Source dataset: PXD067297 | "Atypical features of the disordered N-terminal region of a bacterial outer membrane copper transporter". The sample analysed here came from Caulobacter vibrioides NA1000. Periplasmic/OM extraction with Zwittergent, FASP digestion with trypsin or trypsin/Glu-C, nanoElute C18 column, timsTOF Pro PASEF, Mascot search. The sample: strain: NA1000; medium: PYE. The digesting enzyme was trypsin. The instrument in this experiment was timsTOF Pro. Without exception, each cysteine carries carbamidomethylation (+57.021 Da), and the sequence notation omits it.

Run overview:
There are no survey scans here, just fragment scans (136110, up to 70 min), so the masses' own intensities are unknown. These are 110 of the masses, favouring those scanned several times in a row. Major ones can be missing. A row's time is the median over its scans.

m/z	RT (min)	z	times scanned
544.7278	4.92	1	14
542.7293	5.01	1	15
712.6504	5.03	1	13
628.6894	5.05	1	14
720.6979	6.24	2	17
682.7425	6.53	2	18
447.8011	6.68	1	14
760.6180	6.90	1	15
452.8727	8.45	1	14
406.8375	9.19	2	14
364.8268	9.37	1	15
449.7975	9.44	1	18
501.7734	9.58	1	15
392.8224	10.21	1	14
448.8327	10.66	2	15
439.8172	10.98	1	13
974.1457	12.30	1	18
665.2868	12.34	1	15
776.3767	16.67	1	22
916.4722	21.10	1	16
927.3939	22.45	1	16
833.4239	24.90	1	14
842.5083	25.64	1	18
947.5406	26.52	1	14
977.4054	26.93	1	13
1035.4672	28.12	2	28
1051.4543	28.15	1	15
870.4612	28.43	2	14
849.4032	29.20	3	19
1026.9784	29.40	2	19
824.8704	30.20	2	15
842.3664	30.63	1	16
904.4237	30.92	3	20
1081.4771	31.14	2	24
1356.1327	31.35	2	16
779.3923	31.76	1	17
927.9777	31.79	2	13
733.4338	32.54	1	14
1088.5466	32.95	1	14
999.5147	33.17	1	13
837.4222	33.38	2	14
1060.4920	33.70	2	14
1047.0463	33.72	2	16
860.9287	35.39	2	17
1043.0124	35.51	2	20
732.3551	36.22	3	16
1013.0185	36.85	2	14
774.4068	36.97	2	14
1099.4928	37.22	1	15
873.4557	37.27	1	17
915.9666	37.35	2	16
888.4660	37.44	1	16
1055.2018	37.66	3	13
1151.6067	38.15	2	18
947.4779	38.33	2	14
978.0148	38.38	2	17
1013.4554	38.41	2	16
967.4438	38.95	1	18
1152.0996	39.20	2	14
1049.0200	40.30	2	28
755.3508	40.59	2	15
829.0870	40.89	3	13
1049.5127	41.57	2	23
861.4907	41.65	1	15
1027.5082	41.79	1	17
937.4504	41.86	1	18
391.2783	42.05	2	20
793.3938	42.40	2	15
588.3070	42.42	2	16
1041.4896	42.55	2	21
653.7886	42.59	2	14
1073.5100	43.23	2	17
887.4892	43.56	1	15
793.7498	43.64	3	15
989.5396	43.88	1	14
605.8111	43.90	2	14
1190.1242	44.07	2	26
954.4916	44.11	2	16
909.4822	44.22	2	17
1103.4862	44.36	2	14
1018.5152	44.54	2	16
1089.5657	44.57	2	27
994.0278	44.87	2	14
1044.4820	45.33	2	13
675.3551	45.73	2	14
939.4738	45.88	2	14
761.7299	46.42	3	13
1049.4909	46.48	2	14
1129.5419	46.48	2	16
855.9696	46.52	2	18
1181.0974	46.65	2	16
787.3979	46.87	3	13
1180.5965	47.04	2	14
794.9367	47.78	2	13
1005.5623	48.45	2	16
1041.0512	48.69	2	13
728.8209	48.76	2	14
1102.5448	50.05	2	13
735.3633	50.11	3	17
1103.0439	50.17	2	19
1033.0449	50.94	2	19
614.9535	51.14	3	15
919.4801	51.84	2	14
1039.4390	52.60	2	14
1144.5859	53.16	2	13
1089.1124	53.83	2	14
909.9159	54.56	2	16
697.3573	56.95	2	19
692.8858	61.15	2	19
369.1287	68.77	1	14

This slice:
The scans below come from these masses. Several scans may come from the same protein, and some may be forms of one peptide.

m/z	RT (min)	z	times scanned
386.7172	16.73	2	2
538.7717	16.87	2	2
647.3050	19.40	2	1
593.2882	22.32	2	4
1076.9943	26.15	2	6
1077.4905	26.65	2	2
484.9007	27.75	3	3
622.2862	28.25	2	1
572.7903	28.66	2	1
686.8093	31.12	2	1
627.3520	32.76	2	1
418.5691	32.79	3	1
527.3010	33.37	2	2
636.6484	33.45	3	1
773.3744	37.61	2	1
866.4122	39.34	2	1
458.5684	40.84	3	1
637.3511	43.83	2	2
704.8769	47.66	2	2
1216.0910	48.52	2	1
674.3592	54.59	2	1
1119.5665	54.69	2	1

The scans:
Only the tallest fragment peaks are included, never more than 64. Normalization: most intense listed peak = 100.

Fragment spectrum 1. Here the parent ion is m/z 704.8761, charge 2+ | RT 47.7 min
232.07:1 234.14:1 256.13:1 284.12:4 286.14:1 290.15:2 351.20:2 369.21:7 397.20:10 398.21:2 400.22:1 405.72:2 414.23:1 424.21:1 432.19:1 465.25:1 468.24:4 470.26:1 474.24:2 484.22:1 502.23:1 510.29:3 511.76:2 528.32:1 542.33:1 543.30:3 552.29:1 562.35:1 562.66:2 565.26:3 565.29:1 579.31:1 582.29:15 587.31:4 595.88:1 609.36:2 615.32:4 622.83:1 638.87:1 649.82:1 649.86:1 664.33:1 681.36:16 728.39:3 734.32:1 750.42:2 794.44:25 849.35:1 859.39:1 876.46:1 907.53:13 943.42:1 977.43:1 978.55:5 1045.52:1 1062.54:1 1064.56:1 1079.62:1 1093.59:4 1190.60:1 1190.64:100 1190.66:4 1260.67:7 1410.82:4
Shortlist:
- FAPDALIVNSFSK | 0.99
Source protein: Aminotransferase (CCNA_02539, A0A0H3CCD5)
Marked peaks:
* 234.14 = y(2)
* 284.12 = internal APD
* 414.23 = internal IVNS
* 468.24 = y(4)
* 474.24 = a(5)
* 484.22 = b(5)-H2O
* 502.23 = b(5)
* 510.29 = internal PDALI
* 565.26 = y(5)-NH3
* 582.29 = y(5)
* 587.31 = y(11)-NH3(2+)
* 615.32 = b(6)
* 622.83 = y(12)-NH3(2+)
* 664.33 = y(6)-NH3
* 681.36 = y(6)
* 728.39 = b(7)
* 794.44 = y(7)
* 907.53 = y(8)
* 978.55 = y(9)
* 1093.59 = y(10)
* 1190.64 = y(11)

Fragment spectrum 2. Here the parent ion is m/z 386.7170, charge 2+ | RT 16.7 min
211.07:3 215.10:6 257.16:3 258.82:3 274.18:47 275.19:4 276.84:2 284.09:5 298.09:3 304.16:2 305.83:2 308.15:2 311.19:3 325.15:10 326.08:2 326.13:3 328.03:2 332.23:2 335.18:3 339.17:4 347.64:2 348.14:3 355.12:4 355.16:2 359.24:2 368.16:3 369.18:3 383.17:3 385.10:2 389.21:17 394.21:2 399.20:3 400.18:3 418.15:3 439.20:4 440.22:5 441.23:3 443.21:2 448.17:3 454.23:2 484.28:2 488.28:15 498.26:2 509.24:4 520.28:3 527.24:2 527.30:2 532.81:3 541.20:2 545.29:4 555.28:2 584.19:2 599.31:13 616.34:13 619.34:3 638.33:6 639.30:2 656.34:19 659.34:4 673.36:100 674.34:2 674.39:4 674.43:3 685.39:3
Shortlist:
- VGQVDVR | 0.99
Source protein: Poly(3-hydroxyalkanoate) depolymerase (CCNA_00250, A0A0H3C4T8)
Marked peaks:
* 257.16 = a(3)
* 274.18 = y(2)
* 389.21 = y(3)
* 400.18 = internal GQVD
* 488.28 = y(4)
* 599.31 = y(5)-NH3
* 616.34 = y(5)
* 656.34 = y(6)-NH3
* 673.36 = y(6)

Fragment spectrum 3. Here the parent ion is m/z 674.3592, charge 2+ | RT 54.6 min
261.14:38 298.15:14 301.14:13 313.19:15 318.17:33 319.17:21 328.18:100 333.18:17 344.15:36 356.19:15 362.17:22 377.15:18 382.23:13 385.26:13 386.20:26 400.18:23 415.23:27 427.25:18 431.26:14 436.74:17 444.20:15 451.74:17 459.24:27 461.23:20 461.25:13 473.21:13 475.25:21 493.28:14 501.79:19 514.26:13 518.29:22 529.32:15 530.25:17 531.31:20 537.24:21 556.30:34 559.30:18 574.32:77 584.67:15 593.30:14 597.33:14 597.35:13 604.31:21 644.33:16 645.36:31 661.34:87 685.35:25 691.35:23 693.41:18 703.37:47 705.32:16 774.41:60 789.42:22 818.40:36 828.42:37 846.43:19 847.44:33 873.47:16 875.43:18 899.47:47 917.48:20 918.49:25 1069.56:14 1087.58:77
Shortlist:
- VIDVFAGSGALGLE | 0.99
Source protein: Methyltransferase (CCNA_00227, A0A0H3C429)
Marked peaks:
* 261.14 = y(2)
* 328.18 = b(3)
* 427.25 = b(4)
* 556.30 = b(5)-H2O
* 559.30 = y(6)
* 574.32 = b(5)
* 645.36 = b(6)
* 685.35 = y(8)-H2O
* 703.37 = y(8)
* 774.41 = y(9)
* 789.42 = b(8)
* 828.42 = b(9)-H2O
* 846.43 = b(9)
* 899.47 = b(10)-H2O
* 917.48 = b(10)
* 1069.56 = b(12)-H2O
* 1087.58 = b(12)

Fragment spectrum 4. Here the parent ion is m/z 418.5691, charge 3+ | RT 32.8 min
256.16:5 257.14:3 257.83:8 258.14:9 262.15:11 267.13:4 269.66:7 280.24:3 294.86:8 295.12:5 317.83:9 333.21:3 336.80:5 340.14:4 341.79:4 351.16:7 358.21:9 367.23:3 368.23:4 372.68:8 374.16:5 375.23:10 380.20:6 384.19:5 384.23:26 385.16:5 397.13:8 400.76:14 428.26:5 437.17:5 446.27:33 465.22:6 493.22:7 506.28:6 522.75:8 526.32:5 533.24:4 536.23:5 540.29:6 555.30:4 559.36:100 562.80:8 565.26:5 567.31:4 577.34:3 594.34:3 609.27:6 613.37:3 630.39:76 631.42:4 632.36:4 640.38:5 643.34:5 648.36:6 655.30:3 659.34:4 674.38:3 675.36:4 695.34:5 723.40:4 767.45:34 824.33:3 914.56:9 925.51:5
Shortlist:
- IEPFHAIAISR | 0.99
Source protein: Aminotransferase (CCNA_02539, A0A0H3CCD5)
Marked peaks:
* 256.16 = internal AIA
* 262.15 = y(2)
* 358.21 = y(3)-NH3
* 375.23 = y(3)
* 384.23 = y(7)(2+)
* 428.26 = y(4)-H2O
* 446.27 = y(4)
* 506.28 = y(9)(2+)
* 540.29 = b(10)(2+)
* 559.36 = y(5)
* 613.37 = y(6)-NH3
* 630.39 = y(6)
* 695.34 = b(6)
* 767.45 = y(7)

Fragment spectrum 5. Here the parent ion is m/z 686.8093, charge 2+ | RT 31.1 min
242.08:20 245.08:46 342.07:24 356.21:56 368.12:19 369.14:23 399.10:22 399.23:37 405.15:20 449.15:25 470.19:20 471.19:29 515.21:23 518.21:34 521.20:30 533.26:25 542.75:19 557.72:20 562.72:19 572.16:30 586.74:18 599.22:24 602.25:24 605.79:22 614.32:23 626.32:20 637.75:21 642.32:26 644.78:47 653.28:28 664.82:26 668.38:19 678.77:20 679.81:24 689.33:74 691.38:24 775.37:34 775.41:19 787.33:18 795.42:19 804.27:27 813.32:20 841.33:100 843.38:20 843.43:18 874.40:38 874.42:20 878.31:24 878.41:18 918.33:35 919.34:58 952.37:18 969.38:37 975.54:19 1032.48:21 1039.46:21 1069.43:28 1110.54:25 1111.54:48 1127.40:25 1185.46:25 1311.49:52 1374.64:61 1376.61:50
Shortlist:
- ELLVGGPEEGEED | 0.70
Source protein: Protein RecA (recA, B8H3I7), if the peptide is right
Marked peaks:
* 245.08 = y(2)-H2O
* 356.21 = b(3)
* 449.15 = y(4)
* 795.42 = b(8)
* 918.33 = y(9)
* 1110.54 = b(11)

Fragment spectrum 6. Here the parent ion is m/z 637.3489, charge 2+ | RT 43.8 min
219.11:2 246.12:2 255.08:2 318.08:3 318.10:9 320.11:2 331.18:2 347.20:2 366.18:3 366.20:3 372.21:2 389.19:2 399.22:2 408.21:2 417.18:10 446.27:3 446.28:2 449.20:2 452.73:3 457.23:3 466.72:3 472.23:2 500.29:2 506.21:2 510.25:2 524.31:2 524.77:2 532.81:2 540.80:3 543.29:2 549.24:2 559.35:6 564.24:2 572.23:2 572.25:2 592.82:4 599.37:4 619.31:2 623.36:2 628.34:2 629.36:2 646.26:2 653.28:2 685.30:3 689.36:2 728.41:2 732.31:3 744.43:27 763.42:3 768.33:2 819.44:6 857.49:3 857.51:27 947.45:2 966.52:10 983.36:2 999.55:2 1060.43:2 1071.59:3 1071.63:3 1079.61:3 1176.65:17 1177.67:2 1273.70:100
Shortlist:
- AMDVIGQLVATR | 0.99
Source protein: protein O-GlcNAc transferase (CCNA_01164, A0A0H3C799)
Marked peaks:
* 318.10 = b(3)
* 347.20 = y(3)
* 417.18 = b(4)
* 446.27 = y(4)
* 559.35 = y(5)
* 592.82 = y(11)-H2O(2+)
* 628.34 = prec-H2O(2+)
* 744.43 = y(7)
* 857.51 = y(8)
* 1071.63 = y(10)

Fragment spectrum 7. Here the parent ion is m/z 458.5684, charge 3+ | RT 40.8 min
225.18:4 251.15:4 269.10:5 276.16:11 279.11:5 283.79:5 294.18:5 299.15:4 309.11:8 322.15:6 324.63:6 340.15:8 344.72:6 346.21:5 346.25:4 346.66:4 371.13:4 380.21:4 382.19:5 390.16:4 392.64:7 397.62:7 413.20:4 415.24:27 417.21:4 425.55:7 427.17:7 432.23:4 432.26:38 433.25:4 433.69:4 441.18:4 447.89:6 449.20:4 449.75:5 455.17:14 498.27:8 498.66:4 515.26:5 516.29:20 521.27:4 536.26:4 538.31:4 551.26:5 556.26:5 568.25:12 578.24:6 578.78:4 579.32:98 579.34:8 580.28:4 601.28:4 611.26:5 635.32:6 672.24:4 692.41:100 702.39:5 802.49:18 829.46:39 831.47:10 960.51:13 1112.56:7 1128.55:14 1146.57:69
Shortlist:
- NIDAMHLFGVTR | 0.99
Source protein: Methyltransferase (CCNA_00227, A0A0H3C429)
Marked peaks:
* 269.10 = internal MH
* 276.16 = y(2)
* 340.15 = internal AMH
* 382.19 = internal MHL
* 415.24 = y(7)(2+)
* 432.26 = y(4)
* 455.17 = internal DAMH
* 579.32 = y(5)
* 692.41 = y(6)
* 829.46 = y(7)
* 960.51 = y(8)
* 1128.55 = y(10)-H2O
* 1146.57 = y(10)

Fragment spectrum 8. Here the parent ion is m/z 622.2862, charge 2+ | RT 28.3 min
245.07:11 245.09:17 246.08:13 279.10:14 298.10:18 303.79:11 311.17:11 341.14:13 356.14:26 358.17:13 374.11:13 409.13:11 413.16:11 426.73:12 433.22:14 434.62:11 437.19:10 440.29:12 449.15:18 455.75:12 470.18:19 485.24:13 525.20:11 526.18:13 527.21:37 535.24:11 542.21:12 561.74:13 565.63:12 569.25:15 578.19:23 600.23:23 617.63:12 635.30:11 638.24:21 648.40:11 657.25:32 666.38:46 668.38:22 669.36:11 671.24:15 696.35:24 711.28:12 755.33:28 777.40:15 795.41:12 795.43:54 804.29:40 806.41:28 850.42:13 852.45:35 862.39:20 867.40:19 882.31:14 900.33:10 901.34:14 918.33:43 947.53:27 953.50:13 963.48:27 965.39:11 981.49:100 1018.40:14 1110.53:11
Shortlist:
- LLVGGPEEGEED | 0.99
Source protein: Protein RecA (recA, B8H3I7)
Marked peaks:
* 245.07 = y(2)-H2O
* 341.14 = internal GGPE
* 374.11 = y(3)-H2O
* 440.29 = b(5)
* 449.15 = y(4)
* 542.21 = internal PEEGE
* 578.19 = y(5)
* 666.38 = b(7)
* 795.43 = b(8)
* 804.29 = y(7)
* 852.45 = b(9)
* 900.33 = y(9)-H2O
* 918.33 = y(9)
* 963.48 = b(10)-H2O
* 981.49 = b(10)
* 1110.53 = b(11)

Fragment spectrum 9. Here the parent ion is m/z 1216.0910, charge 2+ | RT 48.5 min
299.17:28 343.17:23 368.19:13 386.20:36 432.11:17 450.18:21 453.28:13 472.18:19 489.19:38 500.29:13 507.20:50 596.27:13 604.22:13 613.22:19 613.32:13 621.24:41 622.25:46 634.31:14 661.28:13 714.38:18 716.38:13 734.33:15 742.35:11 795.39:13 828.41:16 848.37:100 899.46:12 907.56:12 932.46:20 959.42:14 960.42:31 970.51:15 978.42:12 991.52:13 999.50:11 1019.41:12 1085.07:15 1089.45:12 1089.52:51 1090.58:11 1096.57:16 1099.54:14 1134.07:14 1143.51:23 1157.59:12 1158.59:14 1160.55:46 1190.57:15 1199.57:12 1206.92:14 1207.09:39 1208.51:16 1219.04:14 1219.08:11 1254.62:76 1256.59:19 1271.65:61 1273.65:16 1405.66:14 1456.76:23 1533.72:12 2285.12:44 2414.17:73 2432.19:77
Shortlist:
- ALNSINTNAGAMIALQNLNGTNSE | 0.99
Source protein: Flagellin FljK (fljK, P18913)
Marked peaks:
* 299.17 = b(3)
* 368.19 = b(4)-H2O
* 386.20 = b(4)
* 450.18 = y(4)
* 489.19 = y(5)-H2O
* 507.20 = y(5)
* 604.22 = y(6)-NH3
* 613.32 = b(6)
* 621.24 = y(6)
* 714.38 = b(7)
* 734.33 = y(7)
* 828.41 = b(8)
* 848.37 = y(8)
* 899.46 = b(9)
* 959.42 = y(9)-NH3
* 1089.52 = y(10)
* 1143.51 = y(11)-NH3
* 1160.55 = y(11)
* 1207.09 = prec-H2O(2+)
* 1254.62 = b(13)-NH3
* 1256.59 = y(12)-NH3
* 1271.65 = b(13)
* 1273.65 = y(12)

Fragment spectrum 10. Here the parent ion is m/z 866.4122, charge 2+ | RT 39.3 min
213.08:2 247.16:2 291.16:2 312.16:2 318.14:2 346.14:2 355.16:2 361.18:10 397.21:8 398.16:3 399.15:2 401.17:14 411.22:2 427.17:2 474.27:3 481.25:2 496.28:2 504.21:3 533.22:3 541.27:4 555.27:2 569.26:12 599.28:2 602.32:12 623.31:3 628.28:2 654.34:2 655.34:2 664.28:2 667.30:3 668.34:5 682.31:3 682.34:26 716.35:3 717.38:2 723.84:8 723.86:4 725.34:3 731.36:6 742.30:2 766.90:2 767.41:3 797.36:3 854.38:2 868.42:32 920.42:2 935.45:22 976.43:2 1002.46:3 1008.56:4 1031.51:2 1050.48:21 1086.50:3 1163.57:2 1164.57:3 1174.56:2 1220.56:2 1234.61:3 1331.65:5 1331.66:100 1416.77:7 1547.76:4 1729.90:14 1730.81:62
Shortlist:
- GEVDPALDGFEQIDAR | 0.99
Source protein: Methyltransferase (CCNA_00227, A0A0H3C429)
Marked peaks:
* 312.16 = internal VDP
* 361.18 = y(3)
* 397.21 = internal DPAL
* 401.17 = b(4)
* 474.27 = y(4)
* 569.26 = b(6)
* 602.32 = y(5)
* 654.34 = a(7)
* 682.34 = b(7)
* 723.84 = y(13)(2+)
* 731.36 = y(6)
* 797.36 = b(8)
* 854.38 = b(9)
* 935.45 = y(8)
* 1050.48 = y(9)
* 1163.57 = y(10)
* 1164.57 = y(10) 13C
* 1234.61 = y(11)
* 1331.66 = y(12)

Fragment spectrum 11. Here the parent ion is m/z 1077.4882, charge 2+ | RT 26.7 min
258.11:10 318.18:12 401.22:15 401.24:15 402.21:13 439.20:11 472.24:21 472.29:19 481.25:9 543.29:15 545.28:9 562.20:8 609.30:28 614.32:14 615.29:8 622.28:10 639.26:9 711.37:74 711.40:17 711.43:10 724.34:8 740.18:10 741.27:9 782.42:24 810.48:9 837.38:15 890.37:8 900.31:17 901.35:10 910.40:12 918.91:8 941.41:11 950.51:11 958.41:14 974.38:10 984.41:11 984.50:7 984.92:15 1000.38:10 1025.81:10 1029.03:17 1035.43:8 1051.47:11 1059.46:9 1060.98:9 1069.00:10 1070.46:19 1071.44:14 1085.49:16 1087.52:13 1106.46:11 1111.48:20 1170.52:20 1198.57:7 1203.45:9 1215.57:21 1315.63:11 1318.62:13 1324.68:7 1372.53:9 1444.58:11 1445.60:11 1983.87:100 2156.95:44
Shortlist:
- AVFYQDDTQ[Deamidated]TSDAPAAAEPR | 0.55
- AVFYQDDTQTSDAPAAAEPR via the M+1 peak | 0.35
Either deamidation, or the instrument picked a heavier isotope.
Source protein: OstA-like protein (CCNA_03715, A0A0H3CDU2)
Marked peaks (first sequence):
* 318.18 = b(3)
* 401.22 = y(3)
* 439.20 = internal FYQ
* 472.24 = y(4)
* 481.25 = b(4)
* 543.29 = y(5)
* 609.30 = b(5)
* 614.32 = y(6)
* 711.37 = y(7)
* 724.34 = b(6)
* 782.42 = y(8)
* 837.38 = y(16)(2+)
* 910.40 = y(17)-NH3(2+)
* 918.91 = y(17)(2+)
* 1170.52 = b(10)
* 1315.63 = y(13)
* 1983.87 = y(18)

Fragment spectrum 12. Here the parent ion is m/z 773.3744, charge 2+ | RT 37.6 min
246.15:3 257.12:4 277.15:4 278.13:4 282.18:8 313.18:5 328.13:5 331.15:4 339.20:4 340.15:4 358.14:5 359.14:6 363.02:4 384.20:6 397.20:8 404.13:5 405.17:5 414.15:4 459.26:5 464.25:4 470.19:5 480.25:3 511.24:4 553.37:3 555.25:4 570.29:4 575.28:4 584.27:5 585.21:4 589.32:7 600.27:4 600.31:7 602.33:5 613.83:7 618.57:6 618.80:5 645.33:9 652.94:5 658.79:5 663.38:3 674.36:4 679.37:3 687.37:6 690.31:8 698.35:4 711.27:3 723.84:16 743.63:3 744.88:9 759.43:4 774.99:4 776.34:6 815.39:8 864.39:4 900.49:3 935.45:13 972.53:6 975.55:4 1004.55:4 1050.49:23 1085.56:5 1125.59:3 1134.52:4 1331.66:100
Relative to scan 10, the neutral mass is about 186.08 Da lighter. Shared peaks include that scan's y(5), y(8), y(9), y(12) and y(13)(2+).
Shortlist:
- VDPALDGFEQIDAR | 0.75
Source protein: Methyltransferase (CCNA_00227, A0A0H3C429), if the peptide is right
Marked peaks:
* 282.18 = internal PAL
* 602.33 = y(5)
* 723.84 = y(13)(2+)
* 815.39 = b(8)
* 935.45 = y(8)
* 1050.49 = y(9)
* 1331.66 = y(12)

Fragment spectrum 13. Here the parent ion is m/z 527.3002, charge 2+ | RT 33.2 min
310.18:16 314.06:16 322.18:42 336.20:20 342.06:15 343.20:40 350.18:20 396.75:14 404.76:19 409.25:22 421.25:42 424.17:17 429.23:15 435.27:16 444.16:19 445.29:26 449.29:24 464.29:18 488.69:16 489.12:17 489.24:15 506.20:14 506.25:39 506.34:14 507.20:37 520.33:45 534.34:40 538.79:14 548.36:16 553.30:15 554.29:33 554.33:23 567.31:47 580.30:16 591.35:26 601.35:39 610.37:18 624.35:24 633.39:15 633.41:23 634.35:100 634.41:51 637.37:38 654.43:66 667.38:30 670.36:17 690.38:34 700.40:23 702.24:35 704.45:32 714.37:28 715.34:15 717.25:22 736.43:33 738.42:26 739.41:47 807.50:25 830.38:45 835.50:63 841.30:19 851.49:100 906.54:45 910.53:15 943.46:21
Shortlist:
- TTLALHVVAE | 0.99
Source protein: Protein RecA (recA, B8H3I7)
Marked peaks:
* 310.18 = b(6)-H2O(2+)
* 336.20 = internal HVV
* 409.25 = b(8)-H2O(2+)
* 421.25 = internal ALHV
* 449.29 = internal LHVV
* 554.29 = y(5)
* 637.37 = b(6)
* 667.38 = y(6)
* 736.43 = b(7)
* 738.42 = y(7)
* 807.50 = a(8)
* 835.50 = b(8)
* 851.49 = y(8)
* 906.54 = b(9)

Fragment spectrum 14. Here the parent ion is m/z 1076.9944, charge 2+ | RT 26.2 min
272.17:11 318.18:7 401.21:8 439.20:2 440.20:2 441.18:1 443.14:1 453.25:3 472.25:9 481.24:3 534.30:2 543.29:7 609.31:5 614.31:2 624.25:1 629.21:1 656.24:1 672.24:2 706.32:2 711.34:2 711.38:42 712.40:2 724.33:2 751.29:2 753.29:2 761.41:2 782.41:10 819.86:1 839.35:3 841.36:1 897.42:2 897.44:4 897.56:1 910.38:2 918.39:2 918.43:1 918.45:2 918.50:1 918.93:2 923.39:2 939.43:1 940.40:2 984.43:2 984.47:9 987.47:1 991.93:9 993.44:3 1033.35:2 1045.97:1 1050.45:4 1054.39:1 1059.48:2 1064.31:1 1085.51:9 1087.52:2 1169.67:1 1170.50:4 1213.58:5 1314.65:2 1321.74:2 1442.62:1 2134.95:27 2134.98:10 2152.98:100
Shortlist:
- AVFYQDDTQTSDAPAAAEPR | 0.99
Source protein: OstA-like protein (CCNA_03715, A0A0H3CDU2)
Marked peaks:
* 272.17 = y(2)
* 318.18 = b(3)
* 401.21 = y(3)
* 439.20 = internal FYQ
* 453.25 = a(4)
* 472.25 = y(4)
* 481.24 = b(4)
* 543.29 = y(5)
* 609.31 = b(5)
* 706.32 = b(6)-H2O
* 711.38 = y(7)
* 724.33 = b(6)
* 782.41 = y(8)
* 839.35 = b(7)
* 897.44 = y(9)
* 918.39 = y(17)(2+)
* 923.39 = b(8)-NH3
* 940.40 = b(8)
* 984.47 = y(10)
* 991.93 = y(18)(2+)
* 1050.45 = b(9)-H2O
* 1085.51 = y(11)
* 1213.58 = y(12)
* 1442.62 = b(13)
* 2152.98 = prec

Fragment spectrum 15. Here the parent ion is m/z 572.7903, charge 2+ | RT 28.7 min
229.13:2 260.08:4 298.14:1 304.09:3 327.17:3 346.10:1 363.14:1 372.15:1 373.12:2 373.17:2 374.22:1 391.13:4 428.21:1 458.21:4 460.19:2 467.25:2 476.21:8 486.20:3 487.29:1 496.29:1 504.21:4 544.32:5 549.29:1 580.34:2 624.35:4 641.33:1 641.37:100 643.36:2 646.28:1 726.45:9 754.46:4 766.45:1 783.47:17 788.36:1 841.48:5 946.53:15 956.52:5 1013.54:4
Shortlist:
- MGDSLPGLQAR | 0.99
Source protein: Protein RecA (recA, B8H3I7)
Marked peaks:
* 229.13 = y(2)-NH3
* 304.09 = b(3)
* 363.14 = a(4)
* 373.12 = b(4)-H2O
* 374.22 = y(3)
* 391.13 = b(4)
* 476.21 = a(5)
* 486.20 = b(5)-H2O
* 487.29 = y(4)
* 504.21 = b(5)
* 544.32 = y(5)
* 624.35 = y(6)-NH3
* 641.37 = y(6)
* 754.46 = y(7)
* 841.48 = y(8)
* 956.52 = y(9)
* 1013.54 = y(10)

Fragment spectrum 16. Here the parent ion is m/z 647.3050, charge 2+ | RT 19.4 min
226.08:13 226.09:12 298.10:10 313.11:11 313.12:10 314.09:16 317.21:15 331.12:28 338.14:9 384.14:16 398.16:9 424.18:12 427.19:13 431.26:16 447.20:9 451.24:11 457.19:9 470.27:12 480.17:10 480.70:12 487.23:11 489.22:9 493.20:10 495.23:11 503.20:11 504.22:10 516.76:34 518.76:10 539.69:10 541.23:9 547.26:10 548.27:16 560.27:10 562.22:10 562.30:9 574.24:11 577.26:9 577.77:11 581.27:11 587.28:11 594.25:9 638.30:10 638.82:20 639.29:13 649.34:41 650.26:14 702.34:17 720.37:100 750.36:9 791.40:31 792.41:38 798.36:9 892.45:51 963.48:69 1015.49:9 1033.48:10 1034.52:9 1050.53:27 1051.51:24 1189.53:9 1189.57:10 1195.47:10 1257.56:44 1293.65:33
Shortlist:
- NQ[Deamidated]SATAASMNAVK | 0.55
- N[Deamidated]QSATAASMNAVK | 0.35
Positional isomers that this scan does not fully resolve.
Source protein: Flagellin FljK (fljK, P18913)
Marked peaks (first sequence):
* 226.08 = b(2)-H2O
* 313.12 = b(3)-H2O
* 314.09 = b(3)-NH3
* 317.21 = y(3)
* 331.12 = b(3)
* 384.14 = b(4)-H2O
* 431.26 = y(4)
* 503.20 = b(5)
* 516.76 = y(11)-H2O(2+)
* 562.30 = y(5)
* 574.24 = b(6)
* 581.27 = y(12)-H2O(2+)
* 638.30 = prec-H2O(2+)
* 649.34 = y(6)
* 720.37 = y(7)
* 791.40 = y(8)
* 892.45 = y(9)
* 963.48 = y(10)
* 1033.48 = y(11)-NH3
* 1050.53 = y(11)

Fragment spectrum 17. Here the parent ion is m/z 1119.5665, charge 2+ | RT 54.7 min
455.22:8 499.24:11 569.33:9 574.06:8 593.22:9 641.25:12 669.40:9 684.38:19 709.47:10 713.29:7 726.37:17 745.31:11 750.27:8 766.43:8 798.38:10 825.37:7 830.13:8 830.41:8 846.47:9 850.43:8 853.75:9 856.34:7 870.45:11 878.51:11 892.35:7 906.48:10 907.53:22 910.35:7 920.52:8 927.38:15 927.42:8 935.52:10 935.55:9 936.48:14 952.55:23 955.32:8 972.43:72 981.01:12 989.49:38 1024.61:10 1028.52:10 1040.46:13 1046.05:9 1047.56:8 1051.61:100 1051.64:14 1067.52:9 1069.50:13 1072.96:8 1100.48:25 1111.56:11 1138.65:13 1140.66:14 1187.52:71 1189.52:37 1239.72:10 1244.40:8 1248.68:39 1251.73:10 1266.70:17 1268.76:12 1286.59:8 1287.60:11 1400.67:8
Shortlist:
- LGVNLDNLLVSQPDNGEQALE | 0.90
Source protein: Protein RecA (recA, B8H3I7)
Marked peaks:
* 641.25 = internal PDNGEQ
* 726.37 = b(7)
* 935.52 = b(9)-NH3
* 952.55 = b(9)
* 972.43 = y(9)
* 1051.61 = b(10)
* 1100.48 = y(10)
* 1138.65 = b(11)
* 1187.52 = y(11)
* 1248.68 = b(12)-H2O
* 1266.70 = b(12)
* 1286.59 = y(12)
* 1287.60 = y(12) 13C

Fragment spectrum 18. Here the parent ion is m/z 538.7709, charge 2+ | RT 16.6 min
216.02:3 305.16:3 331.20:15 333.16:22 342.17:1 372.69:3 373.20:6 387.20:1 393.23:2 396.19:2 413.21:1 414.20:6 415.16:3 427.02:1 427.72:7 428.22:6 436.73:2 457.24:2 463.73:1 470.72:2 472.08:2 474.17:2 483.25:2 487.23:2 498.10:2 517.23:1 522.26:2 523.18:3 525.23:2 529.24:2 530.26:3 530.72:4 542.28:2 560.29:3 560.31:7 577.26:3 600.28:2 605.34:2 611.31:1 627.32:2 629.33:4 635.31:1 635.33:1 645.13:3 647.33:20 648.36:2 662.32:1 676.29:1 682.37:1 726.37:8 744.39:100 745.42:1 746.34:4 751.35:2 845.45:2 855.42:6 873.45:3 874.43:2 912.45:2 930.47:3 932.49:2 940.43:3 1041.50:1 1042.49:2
Shortlist:
- FGQPSTGAPSK | 0.99
Source protein: Aminotransferase (CCNA_02539, A0A0H3CCD5)
Marked peaks:
* 305.16 = a(3)
* 331.20 = y(3)
* 333.16 = b(3)
* 372.69 = y(8)(2+)
* 414.20 = internal QPST
* 427.72 = y(9)-H2O(2+)
* 428.22 = y(9)-NH3(2+)
* 436.73 = y(9)(2+)
* 517.23 = b(5)
* 530.26 = prec-NH3(2+)
* 560.31 = y(6)
* 600.28 = b(6)-H2O
* 629.33 = y(7)-H2O
* 647.33 = y(7)
* 726.37 = y(8)-H2O
* 744.39 = y(8)
* 746.34 = b(8)
* 855.42 = y(9)-NH3
* 912.45 = y(10)-NH3

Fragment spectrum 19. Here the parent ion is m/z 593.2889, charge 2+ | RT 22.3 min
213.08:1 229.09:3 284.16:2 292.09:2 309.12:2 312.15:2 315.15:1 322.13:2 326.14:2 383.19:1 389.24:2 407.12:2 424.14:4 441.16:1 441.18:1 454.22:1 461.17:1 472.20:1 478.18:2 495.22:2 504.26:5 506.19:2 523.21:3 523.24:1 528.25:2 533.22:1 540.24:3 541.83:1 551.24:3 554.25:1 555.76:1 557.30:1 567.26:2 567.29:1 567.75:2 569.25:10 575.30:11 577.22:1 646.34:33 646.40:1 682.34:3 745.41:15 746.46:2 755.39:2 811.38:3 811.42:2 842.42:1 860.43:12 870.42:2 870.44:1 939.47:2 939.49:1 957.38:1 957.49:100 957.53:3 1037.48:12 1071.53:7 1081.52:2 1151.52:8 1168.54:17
Shortlist:
- NNPDVAADIEK | 0.99
Source protein: Protein RecA (recA, B8H3I7)
Marked peaks:
* 213.08 = internal PD
* 229.09 = b(2)
* 309.12 = b(3)-NH3
* 326.14 = b(3)
* 389.24 = y(3)
* 424.14 = b(4)-NH3
* 441.18 = b(4)
* 454.22 = internal PDVAA
* 504.26 = y(4)
* 523.21 = b(5)-NH3
* 540.24 = b(5)
* 557.30 = y(5)-H2O
* 569.25 = internal PDVAAD
* 575.30 = y(5)
* 646.34 = y(6)
* 745.41 = y(7)
* 842.42 = y(8)-H2O
* 860.43 = y(8)
* 939.47 = y(9)-H2O
* 957.49 = y(9)
* 1071.53 = y(10)

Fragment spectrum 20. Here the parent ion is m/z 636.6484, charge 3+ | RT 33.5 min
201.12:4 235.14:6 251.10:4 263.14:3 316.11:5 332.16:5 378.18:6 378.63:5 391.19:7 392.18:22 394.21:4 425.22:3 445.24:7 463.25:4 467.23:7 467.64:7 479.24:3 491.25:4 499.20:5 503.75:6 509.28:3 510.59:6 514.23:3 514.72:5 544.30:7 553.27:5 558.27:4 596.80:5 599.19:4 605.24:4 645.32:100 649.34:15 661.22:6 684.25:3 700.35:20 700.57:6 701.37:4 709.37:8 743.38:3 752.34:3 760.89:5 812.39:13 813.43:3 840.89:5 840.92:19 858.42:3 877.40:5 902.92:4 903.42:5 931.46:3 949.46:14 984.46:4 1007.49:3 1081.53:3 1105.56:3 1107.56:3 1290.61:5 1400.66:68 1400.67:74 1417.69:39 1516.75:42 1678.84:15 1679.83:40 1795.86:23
Shortlist:
- LDYVQPSVGHYGVFNGR | 0.99
Source protein: Poly(3-hydroxyalkanoate) depolymerase (CCNA_00250, A0A0H3C4T8)
Marked peaks:
* 201.12 = a(2)
* 263.14 = internal YV
* 392.18 = b(3)
* 463.25 = a(4)
* 467.23 = internal YGVF
* 491.25 = b(4)
* 503.75 = y(9)(2+)
* 553.27 = y(10)(2+)
* 596.80 = y(11)(2+)
* 645.32 = y(12)(2+)
* 649.34 = y(6)
* 700.35 = y(13)-H2O(2+)
* 812.39 = y(7)
* 858.42 = b(16)-H2O(2+)
* 949.46 = y(8)
* 1105.56 = y(10)
* 1400.67 = y(13)-NH3
* 1417.69 = y(13)
* 1516.75 = y(14)
* 1679.83 = y(15)

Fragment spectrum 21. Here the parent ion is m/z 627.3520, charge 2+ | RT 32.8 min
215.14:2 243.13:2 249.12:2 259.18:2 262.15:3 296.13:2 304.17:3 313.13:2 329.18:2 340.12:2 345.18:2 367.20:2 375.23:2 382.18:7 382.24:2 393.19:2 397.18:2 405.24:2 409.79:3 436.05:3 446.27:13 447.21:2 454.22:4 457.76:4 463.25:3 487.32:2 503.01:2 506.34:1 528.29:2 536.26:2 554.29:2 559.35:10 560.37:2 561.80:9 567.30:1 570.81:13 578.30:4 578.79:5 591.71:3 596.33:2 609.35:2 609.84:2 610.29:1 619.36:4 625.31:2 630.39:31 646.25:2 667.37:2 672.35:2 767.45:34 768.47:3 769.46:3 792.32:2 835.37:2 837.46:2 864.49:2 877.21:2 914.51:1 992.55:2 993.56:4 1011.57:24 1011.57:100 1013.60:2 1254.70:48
The same neutral mass as scan 4, in a different charge state and at about the same time. Recurring here: scan 4's y(2), y(3), y(4), y(5), y(6) and y(7).
Shortlist:
- IEPFHAIAISR | 0.99
Source protein: Aminotransferase (CCNA_02539, A0A0H3CCD5)
Marked peaks:
* 215.14 = a(2)
* 243.13 = b(2)
* 262.15 = y(2)
* 375.23 = y(3)
* 382.18 = internal PFH
* 446.27 = y(4)
* 457.76 = y(8)(2+)
* 559.35 = y(5)
* 561.80 = y(10)-H2O(2+)
* 570.81 = y(10)(2+)
* 630.39 = y(6)
* 767.45 = y(7)
* 914.51 = y(8)
* 992.55 = b(9)
* 993.56 = y(9)-H2O
* 1011.57 = y(9)

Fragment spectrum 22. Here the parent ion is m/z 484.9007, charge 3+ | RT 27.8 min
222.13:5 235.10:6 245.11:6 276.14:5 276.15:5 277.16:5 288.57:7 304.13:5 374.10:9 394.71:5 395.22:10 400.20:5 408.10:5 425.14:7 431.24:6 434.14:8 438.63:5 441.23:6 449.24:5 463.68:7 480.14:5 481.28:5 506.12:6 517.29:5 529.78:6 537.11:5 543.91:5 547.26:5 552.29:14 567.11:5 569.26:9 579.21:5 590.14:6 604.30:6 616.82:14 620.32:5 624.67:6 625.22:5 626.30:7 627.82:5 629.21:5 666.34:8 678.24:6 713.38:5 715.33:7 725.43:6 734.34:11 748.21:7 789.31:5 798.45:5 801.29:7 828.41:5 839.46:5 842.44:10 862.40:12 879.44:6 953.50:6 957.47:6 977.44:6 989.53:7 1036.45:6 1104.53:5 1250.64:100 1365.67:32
Shortlist:
- SDFDSLRDQIEK | 0.90
Source protein: Flagellin FljK (fljK, P18913)
Marked peaks:
* 276.15 = y(2)
* 517.29 = y(4)
* 552.29 = y(9)(2+)
* 616.82 = y(10)-H2O(2+)
* 1250.64 = y(10)
* 1365.67 = y(11)

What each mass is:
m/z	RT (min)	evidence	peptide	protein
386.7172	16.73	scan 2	VGQVDVR	Poly(3-hydroxyalkanoate) depolymerase (A0A0H3C4T8)
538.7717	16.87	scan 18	FGQPSTGAPSK	Aminotransferase (A0A0H3CCD5)
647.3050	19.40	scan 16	NQ[Deamidated]SATAASMNAVK (site uncertain)	fljK
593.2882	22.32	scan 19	NNPDVAADIEK	recA
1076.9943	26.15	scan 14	AVFYQDDTQTSDAPAAAEPR	OstA-like protein (A0A0H3CDU2)
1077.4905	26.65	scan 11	AVFYQDDTQ[Deamidated]TSDAPAAAEPR (uncertain)	OstA-like protein (A0A0H3CDU2)
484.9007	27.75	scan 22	SDFDSLRDQIEK	fljK
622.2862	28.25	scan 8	LLVGGPEEGEED	recA
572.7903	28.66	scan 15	MGDSLPGLQAR	recA
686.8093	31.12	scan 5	ELLVGGPEEGEED (uncertain)	recA, if the peptide is right
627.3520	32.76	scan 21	IEPFHAIAISR	Aminotransferase (A0A0H3CCD5)
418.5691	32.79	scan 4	IEPFHAIAISR	Aminotransferase (A0A0H3CCD5)
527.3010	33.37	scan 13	TTLALHVVAE	recA
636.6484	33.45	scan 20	LDYVQPSVGHYGVFNGR	Poly(3-hydroxyalkanoate) depolymerase (A0A0H3C4T8)
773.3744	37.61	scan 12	VDPALDGFEQIDAR (uncertain)	Methyltransferase (A0A0H3C429), if the peptide is right
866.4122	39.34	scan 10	GEVDPALDGFEQIDAR	Methyltransferase (A0A0H3C429)
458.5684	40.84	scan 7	NIDAMHLFGVTR	Methyltransferase (A0A0H3C429)
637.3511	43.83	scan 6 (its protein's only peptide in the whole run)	AMDVIGQLVATR	protein O-GlcNAc transferase (A0A0H3C799) (rests on one peptide)
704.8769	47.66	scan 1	FAPDALIVNSFSK	Aminotransferase (A0A0H3CCD5)
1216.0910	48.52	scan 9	ALNSINTNAGAMIALQNLNGTNSE	fljK
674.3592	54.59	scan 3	VIDVFAGSGALGLE	Methyltransferase (A0A0H3C429)
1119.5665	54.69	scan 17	LGVNLDNLLVSQPDNGEQALE	recA

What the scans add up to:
- Scans 1, 4, 18 and 21: 3 peptides of Aminotransferase (CCNA_02539, A0A0H3CCD5). These scans cover residues 5-15, 32-42 and 211-223 of its 381 residues.
- Scans 2 and 20: 2 peptides of Poly(3-hydroxyalkanoate) depolymerase (CCNA_00250, A0A0H3C4T8). These scans cover residues 69-75 and 379-395 of its 420 residues.
- Scans 3, 7 and 10: 3 peptides of Methyltransferase (CCNA_00227, A0A0H3C429). These scans cover residues 50-63, 88-99 and 159-174 of its 188 residues. Scan 12 may belong here too.
- Scans 8, 13, 15, 17 and 19: 5 peptides of Protein RecA (recA, B8H3I7). These scans cover residues 84-93, 118-138, 170-180, 322-332 and 345-356 of its 356 residues. Scan 5 may belong here too.
- Scans 9, 16 and 22: 3 peptides of Flagellin FljK (fljK, P18913). These scans cover residues 2-25, 54-66 and 115-126 of its 273 residues.